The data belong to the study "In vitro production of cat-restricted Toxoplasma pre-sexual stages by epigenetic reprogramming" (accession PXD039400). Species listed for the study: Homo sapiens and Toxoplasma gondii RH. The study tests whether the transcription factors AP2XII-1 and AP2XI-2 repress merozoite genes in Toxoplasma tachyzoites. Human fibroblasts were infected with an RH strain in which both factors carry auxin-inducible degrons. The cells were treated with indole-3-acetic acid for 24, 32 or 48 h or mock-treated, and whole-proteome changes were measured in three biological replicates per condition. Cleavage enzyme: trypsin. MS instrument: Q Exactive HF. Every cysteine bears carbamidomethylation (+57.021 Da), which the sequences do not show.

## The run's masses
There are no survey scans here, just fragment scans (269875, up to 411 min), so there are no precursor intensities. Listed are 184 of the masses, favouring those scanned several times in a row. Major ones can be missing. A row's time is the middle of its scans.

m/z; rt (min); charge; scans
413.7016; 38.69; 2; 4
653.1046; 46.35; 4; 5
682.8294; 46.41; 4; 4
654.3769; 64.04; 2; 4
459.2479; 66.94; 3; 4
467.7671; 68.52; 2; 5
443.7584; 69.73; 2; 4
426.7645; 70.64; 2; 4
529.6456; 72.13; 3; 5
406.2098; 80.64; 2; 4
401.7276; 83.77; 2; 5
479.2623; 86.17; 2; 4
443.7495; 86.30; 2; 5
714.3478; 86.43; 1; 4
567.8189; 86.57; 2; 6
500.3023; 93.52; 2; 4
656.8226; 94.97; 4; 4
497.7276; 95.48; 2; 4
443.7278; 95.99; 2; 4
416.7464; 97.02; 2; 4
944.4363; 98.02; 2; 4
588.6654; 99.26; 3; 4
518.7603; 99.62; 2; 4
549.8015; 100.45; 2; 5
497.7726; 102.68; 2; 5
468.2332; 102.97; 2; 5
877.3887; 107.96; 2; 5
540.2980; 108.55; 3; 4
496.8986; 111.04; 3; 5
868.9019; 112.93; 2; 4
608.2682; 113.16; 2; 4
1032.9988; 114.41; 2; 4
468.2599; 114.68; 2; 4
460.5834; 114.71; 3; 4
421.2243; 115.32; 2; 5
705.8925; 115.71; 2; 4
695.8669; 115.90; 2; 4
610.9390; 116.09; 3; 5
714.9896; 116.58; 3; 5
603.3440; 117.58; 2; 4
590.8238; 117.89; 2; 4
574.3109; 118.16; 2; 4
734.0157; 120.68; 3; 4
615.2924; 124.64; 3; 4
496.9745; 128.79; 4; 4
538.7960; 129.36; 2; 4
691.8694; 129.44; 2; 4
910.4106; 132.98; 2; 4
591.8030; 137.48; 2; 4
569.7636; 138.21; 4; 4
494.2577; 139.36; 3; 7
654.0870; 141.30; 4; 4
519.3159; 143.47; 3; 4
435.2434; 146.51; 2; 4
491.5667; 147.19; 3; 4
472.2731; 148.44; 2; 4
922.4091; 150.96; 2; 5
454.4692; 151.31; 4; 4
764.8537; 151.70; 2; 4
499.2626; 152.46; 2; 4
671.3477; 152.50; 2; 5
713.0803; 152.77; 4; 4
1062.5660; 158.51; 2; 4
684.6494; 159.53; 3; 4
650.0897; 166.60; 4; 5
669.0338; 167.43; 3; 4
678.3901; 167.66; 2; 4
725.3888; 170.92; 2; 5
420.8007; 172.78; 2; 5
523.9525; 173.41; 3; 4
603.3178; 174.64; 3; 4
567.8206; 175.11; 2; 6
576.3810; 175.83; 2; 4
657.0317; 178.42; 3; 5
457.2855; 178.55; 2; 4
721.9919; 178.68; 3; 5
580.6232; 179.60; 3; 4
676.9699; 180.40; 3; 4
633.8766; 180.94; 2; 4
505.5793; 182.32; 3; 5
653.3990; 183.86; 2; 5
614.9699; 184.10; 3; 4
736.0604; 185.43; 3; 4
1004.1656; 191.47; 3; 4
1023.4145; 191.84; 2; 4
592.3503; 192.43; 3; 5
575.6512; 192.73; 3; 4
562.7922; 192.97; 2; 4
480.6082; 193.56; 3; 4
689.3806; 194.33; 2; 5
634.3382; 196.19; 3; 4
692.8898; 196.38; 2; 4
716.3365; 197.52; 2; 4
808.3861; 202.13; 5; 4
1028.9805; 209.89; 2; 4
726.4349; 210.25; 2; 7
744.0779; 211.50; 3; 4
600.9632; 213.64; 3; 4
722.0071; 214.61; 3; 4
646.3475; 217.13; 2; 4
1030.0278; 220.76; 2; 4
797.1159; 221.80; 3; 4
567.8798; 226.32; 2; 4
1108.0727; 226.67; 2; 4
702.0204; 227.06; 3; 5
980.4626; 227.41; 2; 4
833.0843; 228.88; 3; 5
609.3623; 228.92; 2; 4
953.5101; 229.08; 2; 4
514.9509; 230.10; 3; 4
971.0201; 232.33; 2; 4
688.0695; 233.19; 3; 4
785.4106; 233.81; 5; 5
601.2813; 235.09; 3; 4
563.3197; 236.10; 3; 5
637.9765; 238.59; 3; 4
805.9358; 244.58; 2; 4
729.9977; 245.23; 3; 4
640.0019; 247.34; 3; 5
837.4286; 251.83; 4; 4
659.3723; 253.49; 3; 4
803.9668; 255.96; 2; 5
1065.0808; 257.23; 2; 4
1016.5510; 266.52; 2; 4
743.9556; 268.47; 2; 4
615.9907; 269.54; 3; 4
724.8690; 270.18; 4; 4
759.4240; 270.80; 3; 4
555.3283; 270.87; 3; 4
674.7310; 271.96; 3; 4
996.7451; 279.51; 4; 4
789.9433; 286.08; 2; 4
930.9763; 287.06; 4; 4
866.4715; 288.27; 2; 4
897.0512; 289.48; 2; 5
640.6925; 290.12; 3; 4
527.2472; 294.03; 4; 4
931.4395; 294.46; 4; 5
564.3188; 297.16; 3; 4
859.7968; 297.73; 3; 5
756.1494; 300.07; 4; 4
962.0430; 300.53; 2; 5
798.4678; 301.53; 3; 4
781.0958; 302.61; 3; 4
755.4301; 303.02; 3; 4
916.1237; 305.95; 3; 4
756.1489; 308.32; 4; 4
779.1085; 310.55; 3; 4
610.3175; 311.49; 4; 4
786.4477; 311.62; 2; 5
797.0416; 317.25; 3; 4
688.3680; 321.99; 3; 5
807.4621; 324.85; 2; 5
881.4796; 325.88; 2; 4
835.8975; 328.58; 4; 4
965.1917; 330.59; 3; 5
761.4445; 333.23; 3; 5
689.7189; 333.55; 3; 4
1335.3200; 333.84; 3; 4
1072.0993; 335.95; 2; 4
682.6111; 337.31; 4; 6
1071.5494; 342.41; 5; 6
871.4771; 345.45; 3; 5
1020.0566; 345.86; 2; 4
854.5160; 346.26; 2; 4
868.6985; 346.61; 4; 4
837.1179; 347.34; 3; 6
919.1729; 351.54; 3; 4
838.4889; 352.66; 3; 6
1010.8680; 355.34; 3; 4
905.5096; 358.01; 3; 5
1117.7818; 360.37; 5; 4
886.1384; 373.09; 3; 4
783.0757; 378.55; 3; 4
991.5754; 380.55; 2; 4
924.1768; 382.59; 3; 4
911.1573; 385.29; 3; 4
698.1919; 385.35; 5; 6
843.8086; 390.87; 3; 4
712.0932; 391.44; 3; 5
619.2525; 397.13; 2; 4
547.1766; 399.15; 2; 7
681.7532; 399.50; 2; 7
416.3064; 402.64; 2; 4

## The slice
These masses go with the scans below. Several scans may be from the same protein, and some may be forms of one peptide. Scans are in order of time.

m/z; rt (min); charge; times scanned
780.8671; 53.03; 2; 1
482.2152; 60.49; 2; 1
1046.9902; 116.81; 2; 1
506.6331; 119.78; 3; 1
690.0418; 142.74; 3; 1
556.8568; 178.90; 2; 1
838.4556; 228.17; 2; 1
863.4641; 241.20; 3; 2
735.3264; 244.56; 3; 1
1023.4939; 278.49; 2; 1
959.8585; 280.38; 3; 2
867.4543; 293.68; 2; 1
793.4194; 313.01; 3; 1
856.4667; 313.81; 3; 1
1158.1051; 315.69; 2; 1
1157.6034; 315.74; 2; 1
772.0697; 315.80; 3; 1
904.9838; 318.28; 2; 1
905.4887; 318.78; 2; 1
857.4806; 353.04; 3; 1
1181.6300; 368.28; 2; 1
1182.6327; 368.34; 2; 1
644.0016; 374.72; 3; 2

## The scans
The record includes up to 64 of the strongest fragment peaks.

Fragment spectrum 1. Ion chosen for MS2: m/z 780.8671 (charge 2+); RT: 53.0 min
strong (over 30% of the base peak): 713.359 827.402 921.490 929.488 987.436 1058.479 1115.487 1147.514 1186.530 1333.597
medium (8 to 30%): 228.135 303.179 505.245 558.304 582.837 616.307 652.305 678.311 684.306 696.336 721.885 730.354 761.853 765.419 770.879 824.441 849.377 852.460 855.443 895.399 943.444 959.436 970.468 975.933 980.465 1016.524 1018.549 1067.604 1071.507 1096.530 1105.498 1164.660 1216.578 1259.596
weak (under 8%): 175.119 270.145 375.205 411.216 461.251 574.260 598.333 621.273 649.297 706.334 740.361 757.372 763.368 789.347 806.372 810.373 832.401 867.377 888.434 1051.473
Labelled peaks: {"175.12": "y1 +R", "303.18": "y3 +AG", "616.31": "y6 +PTD", "713.36": "y7 +P", "827.40": "y8 +N", "987.44": "y9 +C", "1058.48": "y10 +A", "1115.49": "y11 +G", "1186.53": "y12 +A", "1333.60": "y13 +F", "228.14": "b2 +VQ", "375.21": "b3 +F", "696.34": "y7-NH3", "810.37": "y8-NH3"}
Best hit: VQFAGACNPPTDAGR
How sure: high
Protein: Dynein heavy chain, cytoplasmic (TGVEG_294550, A0A125YWN6, Toxoplasma gondii)

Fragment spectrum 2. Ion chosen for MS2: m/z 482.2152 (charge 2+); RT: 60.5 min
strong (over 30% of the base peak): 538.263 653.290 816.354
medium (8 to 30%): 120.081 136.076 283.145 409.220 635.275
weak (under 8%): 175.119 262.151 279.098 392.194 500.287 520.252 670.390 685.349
Labelled peaks: {"175.12": "y1 +R", "262.15": "y2 +S", "409.22": "y3 +F", "538.26": "y4 +E", "653.29": "y5 +D", "816.35": "y6 +Y", "392.19": "y3-NH3", "520.25": "y4-H2O", "635.28": "y5-H2O", "283.15": "a2", "279.10": "int YD", "120.08": "Imm-F", "136.08": "Imm-Y"}
Best hit: FYDEFSR
How sure: high
Protein: Dynein heavy chain, cytoplasmic (TGVEG_294550, A0A125YWN6, Toxoplasma gondii)

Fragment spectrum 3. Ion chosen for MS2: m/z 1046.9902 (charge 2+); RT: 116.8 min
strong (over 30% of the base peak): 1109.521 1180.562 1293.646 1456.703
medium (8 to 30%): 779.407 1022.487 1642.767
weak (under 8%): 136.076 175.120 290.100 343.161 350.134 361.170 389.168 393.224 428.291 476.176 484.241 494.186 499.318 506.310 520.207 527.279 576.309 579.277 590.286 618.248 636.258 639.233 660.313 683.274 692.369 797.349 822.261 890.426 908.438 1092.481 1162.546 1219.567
Labelled peaks: {"175.12": "y1 +R", "393.22": "y3 +FA", "506.31": "y4 +I", "692.37": "y6 +GE", "779.41": "y7 +S", "908.44": "y8 +E", "1022.49": "y9 +N", "1109.52": "y10 +S", "1180.56": "y11 +A", "1293.65": "y12 +L", "1456.70": "y13 +Y", "1642.77": "y15 +GE", "636.26": "b7", "890.43": "y8-H2O", "1092.48": "y10-NH3", "1162.55": "y11-H2O", "618.25": "b7-H2O", "350.13": "int GEY", "136.08": "Imm-Y"}
Best hit: AAYGSGEYLASNESGEIFAR picked at isotope +1
How sure: high
Protein: Dynein heavy chain, cytoplasmic (TGVEG_294550, A0A125YWN6, Toxoplasma gondii)

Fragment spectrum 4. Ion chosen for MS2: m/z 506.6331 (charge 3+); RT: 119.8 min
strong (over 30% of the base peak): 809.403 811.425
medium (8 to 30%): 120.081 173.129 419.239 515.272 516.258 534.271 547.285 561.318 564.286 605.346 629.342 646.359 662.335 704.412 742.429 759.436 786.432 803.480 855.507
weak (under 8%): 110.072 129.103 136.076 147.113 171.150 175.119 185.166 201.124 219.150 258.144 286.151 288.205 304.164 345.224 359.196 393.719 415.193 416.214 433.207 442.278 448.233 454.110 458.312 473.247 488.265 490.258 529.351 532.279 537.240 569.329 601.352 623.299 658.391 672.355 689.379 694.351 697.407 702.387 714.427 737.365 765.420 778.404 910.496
Labelled peaks: {"147.11": "y1 +K", "490.26": "y6", "547.29": "y7 +G", "646.36": "b6", "759.44": "b7 +L", "129.10": "y1-H2O", "258.14": "y3-NH3", "515.27": "b5-H2O", "516.26": "b5-NH3", "629.34": "b6-NH3", "742.43": "b7-NH3", "855.51": "b8-NH3", "110.07": "Imm-H"}
Best hit: QPLGHLLLVGASGAGK
How sure: fairly high
Protein: Dynein heavy chain, cytoplasmic (TGVEG_294550, A0A125YWN6, Toxoplasma gondii)

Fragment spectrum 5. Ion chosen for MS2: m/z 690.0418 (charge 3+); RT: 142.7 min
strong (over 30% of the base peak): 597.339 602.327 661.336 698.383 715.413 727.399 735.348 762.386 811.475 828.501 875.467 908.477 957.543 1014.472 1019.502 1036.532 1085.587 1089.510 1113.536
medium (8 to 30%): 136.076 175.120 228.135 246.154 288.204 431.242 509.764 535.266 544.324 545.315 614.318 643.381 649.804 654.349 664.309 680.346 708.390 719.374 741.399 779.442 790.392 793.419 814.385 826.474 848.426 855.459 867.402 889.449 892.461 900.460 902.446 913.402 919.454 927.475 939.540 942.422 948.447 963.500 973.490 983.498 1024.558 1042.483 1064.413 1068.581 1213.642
Labelled peaks: {"175.12": "y1 +R", "545.32": "y4 +QLE", "602.33": "y5 +G", "715.41": "y6 +I", "828.50": "y7 +L", "957.54": "y8 +E", "1085.59": "y9 +Q", "1213.64": "y10 +Q", "614.32": "b5", "727.40": "b6 +L", "855.46": "b7 +Q", "698.38": "y6-NH3", "811.48": "y7-NH3", "939.54": "y8-H2O", "1068.58": "y9-NH3"}
Best hit: NKEELLQQQELIGQLER
How sure: high
Protein: Dynein heavy chain, cytoplasmic (TGVEG_294550, A0A125YWN6, Toxoplasma gondii)

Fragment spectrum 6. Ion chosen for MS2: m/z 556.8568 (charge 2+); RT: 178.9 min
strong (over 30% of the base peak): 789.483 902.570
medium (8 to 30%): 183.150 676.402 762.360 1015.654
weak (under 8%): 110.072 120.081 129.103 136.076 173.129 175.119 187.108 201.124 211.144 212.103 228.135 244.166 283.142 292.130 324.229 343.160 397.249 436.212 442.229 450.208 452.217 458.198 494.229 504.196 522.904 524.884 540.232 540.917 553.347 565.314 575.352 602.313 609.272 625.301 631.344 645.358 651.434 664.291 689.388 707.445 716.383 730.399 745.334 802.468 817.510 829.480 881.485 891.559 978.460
Labelled peaks: {"175.12": "y1 +R", "575.35": "y5", "676.40": "y6 +T", "789.48": "y7 +L", "902.57": "y8 +L", "1015.65": "y9 +I", "211.14": "b2 +PI", "324.23": "b3 +L", "183.15": "a2", "173.13": "int SL-CO", "201.12": "int SL"}
Best hit: PILLTSLVTR
How sure: high
Protein: Dynein heavy chain, cytoplasmic (TGVEG_294550, A0A125YWN6, Toxoplasma gondii)

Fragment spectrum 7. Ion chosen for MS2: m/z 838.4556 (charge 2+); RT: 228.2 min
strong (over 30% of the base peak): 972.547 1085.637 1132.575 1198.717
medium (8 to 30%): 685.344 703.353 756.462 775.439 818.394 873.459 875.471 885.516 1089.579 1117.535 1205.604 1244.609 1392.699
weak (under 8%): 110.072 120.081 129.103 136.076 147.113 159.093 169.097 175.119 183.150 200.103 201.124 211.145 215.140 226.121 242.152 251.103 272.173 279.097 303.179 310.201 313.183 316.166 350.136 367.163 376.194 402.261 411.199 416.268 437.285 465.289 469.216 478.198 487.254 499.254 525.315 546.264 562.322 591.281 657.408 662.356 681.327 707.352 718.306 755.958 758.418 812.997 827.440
Labelled peaks: {"175.12": "y1 +R", "303.18": "y2 +Q", "416.27": "y3 +I", "657.41": "y5 +QL", "756.46": "y6 +V", "885.52": "y7 +E", "972.55": "y8 +S", "1085.64": "y9 +I", "1198.72": "y10 +L", "279.10": "b2 +DY", "350.14": "b3 +A", "478.20": "b4 +Q", "591.28": "b5 +L", "251.10": "a2", "200.10": "int AQ", "201.12": "int IS", "242.15": "int QL", "136.08": "Imm-Y"}
Best hit: DYAQLISEVQLIQR
How sure: high
Protein: Dynein heavy chain, cytoplasmic (TGVEG_294550, A0A125YWN6, Toxoplasma gondii)

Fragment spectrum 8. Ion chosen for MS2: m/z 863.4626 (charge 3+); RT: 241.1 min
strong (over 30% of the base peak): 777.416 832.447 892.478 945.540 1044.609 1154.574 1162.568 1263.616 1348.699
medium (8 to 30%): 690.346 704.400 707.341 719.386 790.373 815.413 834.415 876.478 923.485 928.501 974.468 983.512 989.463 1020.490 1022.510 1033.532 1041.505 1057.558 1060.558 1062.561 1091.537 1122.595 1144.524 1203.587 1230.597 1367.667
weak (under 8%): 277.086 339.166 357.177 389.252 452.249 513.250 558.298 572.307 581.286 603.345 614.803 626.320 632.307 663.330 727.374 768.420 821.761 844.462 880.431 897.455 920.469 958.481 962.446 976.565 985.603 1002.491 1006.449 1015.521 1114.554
Labelled peaks: {"389.25": "y3 +TLR", "603.35": "y5 +VD", "704.40": "y6 +T", "832.45": "y7 +Q", "945.54": "y8 +I", "1044.61": "y9 +V", "357.18": "b3 +QVE", "1060.56": "b9", "928.50": "y8-NH3", "339.17": "b3-H2O", "452.25": "b4-H2O", "581.29": "b5-H2O", "815.41": "b7-H2O", "1114.55": "b10-NH3", "614.80": "b11-H2O++", "707.34": "b13-H2O++"}
Best hit: QVEIEPHQVADANLVIQTVDTLR
How sure: fairly high
Protein: Dynein heavy chain, cytoplasmic (TGVEG_294550, A0A125YWN6, Toxoplasma gondii)

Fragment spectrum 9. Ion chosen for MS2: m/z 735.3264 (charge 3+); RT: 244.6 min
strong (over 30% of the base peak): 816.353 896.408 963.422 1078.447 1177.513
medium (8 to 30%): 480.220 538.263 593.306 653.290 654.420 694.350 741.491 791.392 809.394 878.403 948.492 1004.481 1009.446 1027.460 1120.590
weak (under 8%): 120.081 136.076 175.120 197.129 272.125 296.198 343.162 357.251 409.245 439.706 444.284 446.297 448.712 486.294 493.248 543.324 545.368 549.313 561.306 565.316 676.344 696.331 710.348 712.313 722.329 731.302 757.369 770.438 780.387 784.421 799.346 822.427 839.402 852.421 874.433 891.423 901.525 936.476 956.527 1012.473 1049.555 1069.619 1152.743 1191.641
Compared with scan 2, this peptide measures about 1240.54 Da heavier. Shared peaks include that scan's y1, y4, y5 and y6.
Labelled peaks: {"175.12": "y1 +R", "538.26": "y4 +EFS", "653.29": "y5 +D", "816.35": "y6 +Y", "963.42": "y7 +F", "1078.45": "y8 +D", "1177.51": "y9 +V", "480.22": "b5", "593.31": "b6 +L", "694.35": "b7 +T", "896.41": "b9 +DS", "448.71": "b9++", "1027.46": "b10 +M", "676.34": "b7-H2O", "878.40": "b9-H2O", "439.71": "b9-H2O++", "1009.45": "b10-H2O", "272.13": "int AEA", "120.08": "Imm-F", "136.08": "Imm-Y"}
Best hit: AHAEALTDSMVDFYDEFSR
How sure: high
Protein: Dynein heavy chain, cytoplasmic (TGVEG_294550, A0A125YWN6, Toxoplasma gondii)

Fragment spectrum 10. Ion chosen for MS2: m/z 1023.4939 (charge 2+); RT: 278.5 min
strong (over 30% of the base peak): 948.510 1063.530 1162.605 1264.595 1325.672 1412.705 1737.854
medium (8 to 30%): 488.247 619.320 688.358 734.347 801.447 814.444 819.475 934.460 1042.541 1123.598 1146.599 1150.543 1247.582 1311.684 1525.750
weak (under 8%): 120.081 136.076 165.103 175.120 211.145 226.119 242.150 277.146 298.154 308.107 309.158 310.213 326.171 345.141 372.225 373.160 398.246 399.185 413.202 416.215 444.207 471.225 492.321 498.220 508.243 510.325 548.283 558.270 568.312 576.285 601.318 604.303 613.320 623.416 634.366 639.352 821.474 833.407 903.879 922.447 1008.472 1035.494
Labelled peaks: {"175.12": "y1 +R", "488.25": "y4 +PSE", "688.36": "y6 +SL", "801.45": "y7 +L", "948.51": "y8 +F", "1063.53": "y9 +D", "1162.61": "y10 +V", "1325.67": "y11 +Y", "1412.71": "y12 +S", "1737.85": "y15 +PDL", "308.11": "b2 +FC", "471.23": "y4-NH3", "211.15": "int LP", "326.17": "int PDL", "413.20": "int PDLS", "120.08": "Imm-F", "136.08": "Imm-Y"}
Best hit: FCPDLSYVDFLSLPSER picked at isotope +1
How sure: high
Protein: Dynein heavy chain, cytoplasmic (TGVEG_294550, A0A125YWN6, Toxoplasma gondii)

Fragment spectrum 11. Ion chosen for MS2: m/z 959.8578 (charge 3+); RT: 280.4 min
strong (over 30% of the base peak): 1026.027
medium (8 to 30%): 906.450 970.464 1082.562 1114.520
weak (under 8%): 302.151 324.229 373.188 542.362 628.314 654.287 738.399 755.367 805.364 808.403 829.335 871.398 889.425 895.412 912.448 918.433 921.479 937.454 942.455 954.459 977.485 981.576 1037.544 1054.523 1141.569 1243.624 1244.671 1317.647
Labelled peaks: {"542.36": "y5", "981.58": "y10", "977.49": "y20++", "1026.03": "y21++ +P", "1082.56": "y22++ +L", "302.15": "b3-H2O", "373.19": "b4-H2O", "324.23": "int PIL"}
Best hit: AFTAPILLPPEGFDADAAVGLGPDLGKPK
How sure: low
Protein: Dynein heavy chain, cytoplasmic (TGVEG_294550, A0A125YWN6, Toxoplasma gondii), if the peptide is right

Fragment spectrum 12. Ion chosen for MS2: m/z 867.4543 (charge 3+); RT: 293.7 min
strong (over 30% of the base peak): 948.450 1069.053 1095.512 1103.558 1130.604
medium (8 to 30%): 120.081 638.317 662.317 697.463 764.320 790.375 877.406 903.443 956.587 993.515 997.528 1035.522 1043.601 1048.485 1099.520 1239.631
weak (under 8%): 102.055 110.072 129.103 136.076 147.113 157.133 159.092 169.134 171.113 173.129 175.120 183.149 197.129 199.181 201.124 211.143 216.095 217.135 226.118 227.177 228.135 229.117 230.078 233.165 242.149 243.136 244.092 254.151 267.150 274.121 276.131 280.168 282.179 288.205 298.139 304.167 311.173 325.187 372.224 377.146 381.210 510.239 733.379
Labelled peaks: {"147.11": "y1 +K", "697.46": "y6", "956.59": "y9 +GTT", "1043.60": "y10 +S", "764.32": "b6", "877.41": "b7 +I", "948.45": "b8 +A", "1095.51": "b9 +F", "129.10": "y1-H2O", "102.06": "a1", "199.18": "int LL-CO", "201.12": "int DI-CO", "226.12": "int PQ", "227.18": "int LL", "228.14": "int LN", "229.12": "int DI", "325.19": "int PQV", "120.08": "Imm-F"}
Best hit: ERTDFDIAFLNFSSGTTPQVLLK picked at isotope +1
How sure: low
Other candidates: ERTDFDIAFLN(deam)FSSGTTPQVLLK (very low)
The extra dalton could be deamidation or an isotope peak.
Protein: Dynein heavy chain, cytoplasmic (TGVEG_294550, A0A125YWN6, Toxoplasma gondii)

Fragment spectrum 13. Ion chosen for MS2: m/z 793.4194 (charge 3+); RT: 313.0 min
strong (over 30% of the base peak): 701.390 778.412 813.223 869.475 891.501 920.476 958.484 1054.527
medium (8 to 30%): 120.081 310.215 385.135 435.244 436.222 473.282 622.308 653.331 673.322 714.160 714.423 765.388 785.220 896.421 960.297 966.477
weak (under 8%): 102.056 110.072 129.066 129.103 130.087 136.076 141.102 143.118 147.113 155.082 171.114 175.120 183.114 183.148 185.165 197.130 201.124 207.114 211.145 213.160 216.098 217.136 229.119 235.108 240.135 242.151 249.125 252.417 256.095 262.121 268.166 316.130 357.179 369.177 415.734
Labelled peaks: {"147.11": "y1 +K", "436.22": "y4 +M(ox)AA", "778.41": "y7 +TQL", "891.50": "y8 +L", "473.28": "b4", "701.39": "b6 +ID", "869.48": "b8 +PA", "129.10": "y1-H2O", "130.09": "y1-NH3", "201.12": "y2-NH3", "310.22": "int PLV", "120.08": "Imm-F", "136.08": "Imm-Y"}
Best hit: YPLVIDPAGQATNFLTQLM(ox)AAK
How sure: fairly high
Protein: Dynein heavy chain, cytoplasmic (TGVEG_294550, A0A125YWN6, Toxoplasma gondii)

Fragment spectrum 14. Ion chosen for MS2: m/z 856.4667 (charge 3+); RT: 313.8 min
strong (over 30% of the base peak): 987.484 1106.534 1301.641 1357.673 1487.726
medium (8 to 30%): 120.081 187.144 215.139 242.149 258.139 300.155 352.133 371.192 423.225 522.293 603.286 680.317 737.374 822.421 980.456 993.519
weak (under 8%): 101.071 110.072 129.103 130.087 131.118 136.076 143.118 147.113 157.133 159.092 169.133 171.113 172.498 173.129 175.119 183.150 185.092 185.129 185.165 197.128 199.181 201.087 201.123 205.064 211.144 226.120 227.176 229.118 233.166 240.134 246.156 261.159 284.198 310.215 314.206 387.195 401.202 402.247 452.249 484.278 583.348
Labelled peaks: {"175.12": "y1 +R", "246.16": "y2 +A", "987.48": "y8", "1301.64": "y11 +GEK", "1487.73": "y13 +DA", "185.13": "b2 +IA", "284.20": "b3 +V", "484.28": "b5 +EA", "583.35": "b6 +V", "157.13": "a2", "242.15": "int AVA", "300.16": "int AVE", "371.19": "int AVEA", "401.20": "int ITDA", "159.09": "Imm-W"}
Best hit: IAVEAVAVLITDAGEKPLTWEDAR
How sure: fairly high
Protein: Dynein heavy chain, cytoplasmic (TGVEG_294550, A0A125YWN6, Toxoplasma gondii)

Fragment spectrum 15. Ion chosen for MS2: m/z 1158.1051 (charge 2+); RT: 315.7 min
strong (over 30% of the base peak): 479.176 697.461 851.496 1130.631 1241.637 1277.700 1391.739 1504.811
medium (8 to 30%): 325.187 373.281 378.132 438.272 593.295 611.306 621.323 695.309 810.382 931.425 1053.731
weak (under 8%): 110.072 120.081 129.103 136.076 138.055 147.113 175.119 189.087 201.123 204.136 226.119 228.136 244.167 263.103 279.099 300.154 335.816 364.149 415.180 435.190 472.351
Labelled peaks: {"147.11": "y1 +K", "373.28": "y3 +LL", "472.35": "y4 +V", "697.46": "y6 +PQ", "1130.63": "y11", "1277.70": "y12 +F", "1391.74": "y13 +N", "1504.81": "y14 +L", "364.15": "b3 +TDF", "479.18": "b4 +D", "810.38": "b7 +IAF", "129.10": "y1-H2O", "189.09": "a2", "226.12": "int PQ", "228.14": "int LN", "263.10": "int DF", "300.15": "int DIA", "325.19": "int PQV", "438.27": "int PQVL", "120.08": "Imm-F"}
Best hit: TDFDIAFLNFSSGTTPQVLLK picked at isotope +1
How sure: high
Protein: Dynein heavy chain, cytoplasmic (TGVEG_294550, A0A125YWN6, Toxoplasma gondii)

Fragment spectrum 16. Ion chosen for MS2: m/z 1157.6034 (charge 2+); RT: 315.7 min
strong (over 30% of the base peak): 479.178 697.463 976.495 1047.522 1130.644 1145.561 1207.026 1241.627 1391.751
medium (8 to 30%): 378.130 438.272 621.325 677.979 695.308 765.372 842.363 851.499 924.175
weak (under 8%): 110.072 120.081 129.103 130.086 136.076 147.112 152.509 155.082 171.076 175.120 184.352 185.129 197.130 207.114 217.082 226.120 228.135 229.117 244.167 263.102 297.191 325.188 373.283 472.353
Labelled peaks: {"147.11": "y1 +K", "373.28": "y3 +LL", "472.35": "y4 +V", "697.46": "y6 +PQ", "1130.64": "y11", "1391.75": "y13 +NF", "217.08": "b2 +TD", "479.18": "b4 +FD", "129.10": "y1-H2O", "130.09": "y1-NH3", "325.19": "int PQV", "378.13": "int DFD", "438.27": "int PQVL", "120.08": "Imm-F"}
Best hit: TDFDIAFLNFSSGTTPQVLLK
How sure: fairly high
Protein: Dynein heavy chain, cytoplasmic (TGVEG_294550, A0A125YWN6, Toxoplasma gondii)

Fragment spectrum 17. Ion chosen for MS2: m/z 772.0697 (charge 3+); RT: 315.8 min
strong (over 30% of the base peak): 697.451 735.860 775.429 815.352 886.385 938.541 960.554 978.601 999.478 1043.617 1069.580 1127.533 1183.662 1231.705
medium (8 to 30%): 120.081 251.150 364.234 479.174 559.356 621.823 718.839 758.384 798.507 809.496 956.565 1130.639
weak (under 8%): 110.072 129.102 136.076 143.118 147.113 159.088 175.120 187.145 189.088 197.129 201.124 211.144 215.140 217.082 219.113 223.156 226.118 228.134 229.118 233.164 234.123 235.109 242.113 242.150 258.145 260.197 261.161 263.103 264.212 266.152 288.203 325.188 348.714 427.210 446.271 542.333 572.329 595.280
Same neutral mass as scan 16, at another charge and at about the same time. Shared peaks include scan 16's b2, b4, y1, y6 and y11.
Labelled peaks: {"147.11": "y1 +K", "260.20": "y2 +L", "187.15": "y3++ +L", "697.45": "y6 +PQV", "798.51": "y7 +T", "956.57": "y9 +GT", "1043.62": "y10 +S", "1130.64": "y11 +S", "217.08": "b2 +TD", "479.17": "b4 +FD", "129.10": "y1-H2O", "189.09": "a2", "120.08": "Imm-F"}
Best hit: TDFDIAFLNFSSGTTPQVLLK
How sure: high
Protein: Dynein heavy chain, cytoplasmic (TGVEG_294550, A0A125YWN6, Toxoplasma gondii)

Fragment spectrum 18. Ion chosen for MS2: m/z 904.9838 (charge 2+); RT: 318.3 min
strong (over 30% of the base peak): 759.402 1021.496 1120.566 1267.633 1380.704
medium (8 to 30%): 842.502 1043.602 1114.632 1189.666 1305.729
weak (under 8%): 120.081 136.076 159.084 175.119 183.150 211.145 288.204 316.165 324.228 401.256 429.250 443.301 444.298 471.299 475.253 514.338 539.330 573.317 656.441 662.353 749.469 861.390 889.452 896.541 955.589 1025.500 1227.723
Labelled peaks: {"175.12": "y1 +R", "288.20": "y2 +L", "662.35": "y6", "759.40": "y7 +P", "1021.50": "y9 +DF", "1120.57": "y10 +V", "1267.63": "y11 +F", "316.17": "b3 +FAP", "429.25": "b4 +L", "401.26": "a4", "183.15": "int PL-CO", "211.15": "int PL", "324.23": "int PLL", "471.30": "int PLLF", "475.25": "int LFVD", "120.08": "Imm-F"}
Best hit: FAPLLFVDFPGTESLR
How sure: high
Protein: Dynein heavy chain, cytoplasmic (TGVEG_294550, A0A125YWN6, Toxoplasma gondii)

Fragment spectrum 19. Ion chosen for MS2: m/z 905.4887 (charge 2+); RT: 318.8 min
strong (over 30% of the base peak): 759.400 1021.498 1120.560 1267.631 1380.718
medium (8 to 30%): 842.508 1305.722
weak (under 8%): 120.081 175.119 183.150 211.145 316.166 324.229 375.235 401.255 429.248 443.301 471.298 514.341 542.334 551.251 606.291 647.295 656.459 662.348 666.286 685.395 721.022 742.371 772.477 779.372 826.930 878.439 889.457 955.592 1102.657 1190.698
Labelled peaks: {"175.12": "y1 +R", "375.24": "y3 +SL", "662.35": "y6 +GTE", "759.40": "y7 +P", "1021.50": "y9 +DF", "1120.56": "y10 +V", "1267.63": "y11 +F", "1380.72": "y12 +L", "316.17": "b3 +FAP", "429.25": "b4 +L", "542.33": "b5 +L", "742.37": "y7-NH3", "401.26": "a4", "514.34": "a5", "183.15": "int PL-CO", "211.15": "int PL", "324.23": "int PLL", "471.30": "int PLLF", "685.40": "int PLLFVD", "120.08": "Imm-F"}
Best hit: FAPLLFVDFPGTESLR picked at isotope +1
How sure: high
Protein: Dynein heavy chain, cytoplasmic (TGVEG_294550, A0A125YWN6, Toxoplasma gondii)

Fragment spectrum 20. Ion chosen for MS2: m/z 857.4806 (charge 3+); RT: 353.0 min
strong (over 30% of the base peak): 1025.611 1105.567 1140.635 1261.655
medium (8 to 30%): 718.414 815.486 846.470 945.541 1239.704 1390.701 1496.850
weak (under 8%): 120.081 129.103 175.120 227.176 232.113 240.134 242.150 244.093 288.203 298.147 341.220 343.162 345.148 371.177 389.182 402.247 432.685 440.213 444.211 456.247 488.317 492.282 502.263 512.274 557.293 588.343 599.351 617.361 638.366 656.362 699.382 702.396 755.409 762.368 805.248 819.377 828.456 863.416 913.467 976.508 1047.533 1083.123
Labelled peaks: {"175.12": "y1 +R", "402.25": "y3 +LN", "588.34": "y5 +SV", "702.40": "y6 +N", "815.49": "y7 +L", "1025.61": "y9 +PI", "1140.64": "y10 +D", "1239.70": "y11 +V", "1496.85": "y13 +EK", "389.18": "b4-H2O", "502.26": "b5-H2O", "227.18": "int LL", "244.09": "int QD", "341.22": "int LVQ", "343.16": "int VQD", "456.25": "int LVQD", "120.08": "Imm-F"}
Best hit: FGTTLLVQDVEKVDPILNSVLNR
How sure: fairly high
Protein: Dynein heavy chain, cytoplasmic (TGVEG_294550, A0A125YWN6, Toxoplasma gondii)

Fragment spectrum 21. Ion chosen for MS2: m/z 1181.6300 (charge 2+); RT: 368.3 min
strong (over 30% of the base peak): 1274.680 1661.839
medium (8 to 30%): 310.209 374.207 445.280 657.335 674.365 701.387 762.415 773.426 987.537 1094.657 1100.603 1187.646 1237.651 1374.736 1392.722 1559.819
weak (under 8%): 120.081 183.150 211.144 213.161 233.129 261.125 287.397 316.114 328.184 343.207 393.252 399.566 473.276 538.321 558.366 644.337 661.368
Relative to scan 13, the neutral mass is about 15.99 Da lighter. The peaks in common include scan 13's b4 and b6. Moved by the same mass: that scan's y7 to 762.42.
Labelled peaks: {"661.37": "y6", "762.42": "y7 +T", "1237.65": "y11", "1661.84": "y16", "261.13": "b2 +YP", "374.21": "b3 +L", "473.28": "b4 +V", "701.39": "b6 +ID", "644.34": "y6-NH3", "233.13": "a2", "445.28": "a4", "310.21": "int PLV", "328.18": "int VID", "538.32": "int PLVID", "120.08": "Imm-F"}
Best hit: YPLVIDPAGQATNFLTQLMAAK
How sure: fairly high
Protein: Dynein heavy chain, cytoplasmic (TGVEG_294550, A0A125YWN6, Toxoplasma gondii)

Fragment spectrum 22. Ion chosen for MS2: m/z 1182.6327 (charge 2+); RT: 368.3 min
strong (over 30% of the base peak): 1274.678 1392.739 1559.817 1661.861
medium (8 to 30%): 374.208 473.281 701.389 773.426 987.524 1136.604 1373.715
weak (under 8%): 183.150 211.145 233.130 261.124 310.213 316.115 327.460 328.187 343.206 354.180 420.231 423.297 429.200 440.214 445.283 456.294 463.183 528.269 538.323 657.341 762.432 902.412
Labelled peaks: {"420.23": "y4", "762.43": "y7 +TQL", "1136.60": "y10 +NFL", "1661.86": "y16", "261.12": "b2 +YP", "374.21": "b3 +L", "473.28": "b4 +V", "701.39": "b6 +ID", "233.13": "a2", "445.28": "a4", "310.21": "int PLV", "328.19": "int VID", "354.18": "int PAGQ", "423.30": "int PLVI", "538.32": "int PLVID"}
Best hit: YPLVIDPAGQATNFLTQLMAAK picked at isotope +2
How sure: fairly high
Protein: Dynein heavy chain, cytoplasmic (TGVEG_294550, A0A125YWN6, Toxoplasma gondii)

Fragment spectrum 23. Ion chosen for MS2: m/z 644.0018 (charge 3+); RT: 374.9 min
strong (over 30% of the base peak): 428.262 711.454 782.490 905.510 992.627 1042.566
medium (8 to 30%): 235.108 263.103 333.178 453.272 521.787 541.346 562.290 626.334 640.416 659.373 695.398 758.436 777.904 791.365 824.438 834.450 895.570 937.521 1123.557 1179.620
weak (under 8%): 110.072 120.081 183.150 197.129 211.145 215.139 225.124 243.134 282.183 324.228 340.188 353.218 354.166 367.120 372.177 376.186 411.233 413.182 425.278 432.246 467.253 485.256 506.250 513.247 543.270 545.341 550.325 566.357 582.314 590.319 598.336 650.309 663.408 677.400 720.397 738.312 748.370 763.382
Labelled peaks: {"333.18": "y3 +GEK", "432.25": "y4 +V", "659.37": "y6 +NL", "758.44": "y7 +V", "905.51": "y8 +F", "1042.57": "y9 +H", "521.79": "y9++", "1179.62": "y10 +H", "590.32": "y10++", "720.40": "y12++ +FL", "777.90": "y13++ +D", "834.45": "y14++ +L", "263.10": "b2 +DF", "376.19": "b3 +L", "513.25": "b8++", "235.11": "a2", "110.07": "Imm-H", "120.08": "Imm-F"}
Best hit: DFLDFLHHFVNLVGEK
How sure: high
Protein: Dynein heavy chain, cytoplasmic (TGVEG_294550, A0A125YWN6, Toxoplasma gondii)

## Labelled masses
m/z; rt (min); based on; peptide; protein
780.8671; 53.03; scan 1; VQFAGACNPPTDAGR; Dynein heavy chain, cytoplasmic (A0A125YWN6)
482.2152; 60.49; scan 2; FYDEFSR; Dynein heavy chain, cytoplasmic (A0A125YWN6)
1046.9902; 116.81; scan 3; AAYGSGEYLASNESGEIFAR picked at isotope +1; Dynein heavy chain, cytoplasmic (A0A125YWN6)
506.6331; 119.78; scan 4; QPLGHLLLVGASGAGK; Dynein heavy chain, cytoplasmic (A0A125YWN6)
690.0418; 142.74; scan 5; NKEELLQQQELIGQLER; Dynein heavy chain, cytoplasmic (A0A125YWN6)
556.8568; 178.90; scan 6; PILLTSLVTR; Dynein heavy chain, cytoplasmic (A0A125YWN6)
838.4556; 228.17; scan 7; DYAQLISEVQLIQR; Dynein heavy chain, cytoplasmic (A0A125YWN6)
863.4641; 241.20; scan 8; QVEIEPHQVADANLVIQTVDTLR; Dynein heavy chain, cytoplasmic (A0A125YWN6)
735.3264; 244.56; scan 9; AHAEALTDSMVDFYDEFSR; Dynein heavy chain, cytoplasmic (A0A125YWN6)
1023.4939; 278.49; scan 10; FCPDLSYVDFLSLPSER picked at isotope +1; Dynein heavy chain, cytoplasmic (A0A125YWN6)
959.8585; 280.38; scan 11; AFTAPILLPPEGFDADAAVGLGPDLGKPK (uncertain); Dynein heavy chain, cytoplasmic (A0A125YWN6), if the peptide is right
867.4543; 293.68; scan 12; ERTDFDIAFLNFSSGTTPQVLLK picked at isotope +1 (uncertain); Dynein heavy chain, cytoplasmic (A0A125YWN6)
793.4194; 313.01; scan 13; YPLVIDPAGQATNFLTQLM(ox)AAK; Dynein heavy chain, cytoplasmic (A0A125YWN6)
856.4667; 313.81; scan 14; IAVEAVAVLITDAGEKPLTWEDAR; Dynein heavy chain, cytoplasmic (A0A125YWN6)
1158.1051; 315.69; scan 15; TDFDIAFLNFSSGTTPQVLLK picked at isotope +1; Dynein heavy chain, cytoplasmic (A0A125YWN6)
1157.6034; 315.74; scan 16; TDFDIAFLNFSSGTTPQVLLK; Dynein heavy chain, cytoplasmic (A0A125YWN6)
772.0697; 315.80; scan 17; TDFDIAFLNFSSGTTPQVLLK; Dynein heavy chain, cytoplasmic (A0A125YWN6)
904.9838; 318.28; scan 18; FAPLLFVDFPGTESLR; Dynein heavy chain, cytoplasmic (A0A125YWN6)
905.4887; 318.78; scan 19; FAPLLFVDFPGTESLR picked at isotope +1; Dynein heavy chain, cytoplasmic (A0A125YWN6)
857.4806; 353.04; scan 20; FGTTLLVQDVEKVDPILNSVLNR; Dynein heavy chain, cytoplasmic (A0A125YWN6)
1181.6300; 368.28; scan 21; YPLVIDPAGQATNFLTQLMAAK; Dynein heavy chain, cytoplasmic (A0A125YWN6)
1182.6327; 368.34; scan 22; YPLVIDPAGQATNFLTQLMAAK picked at isotope +2; Dynein heavy chain, cytoplasmic (A0A125YWN6)
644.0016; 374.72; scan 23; DFLDFLHHFVNLVGEK; Dynein heavy chain, cytoplasmic (A0A125YWN6)

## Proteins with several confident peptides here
- Scans 1, 2, 3, 4, 5, 6, 7, 8, 9, 10, 12, 13, 14, 15, 16, 17, 18, 19, 20, 21, 22 and 23: 17 peptides of Dynein heavy chain, cytoplasmic (TGVEG_294550, A0A125YWN6, Toxoplasma gondii). These scans cover residues 2669-2691, 2726-2748, 2830-2844, 2854-2869, 2888-2906, 3037-3046, 3095-3110, 3202-3221, 3361-3376, 3505-3528, 3615-3631, 3639-3652, 3732-3748, 3775-3796 and 3818-3840 of its 4974 residues. Scan 11 may belong here too.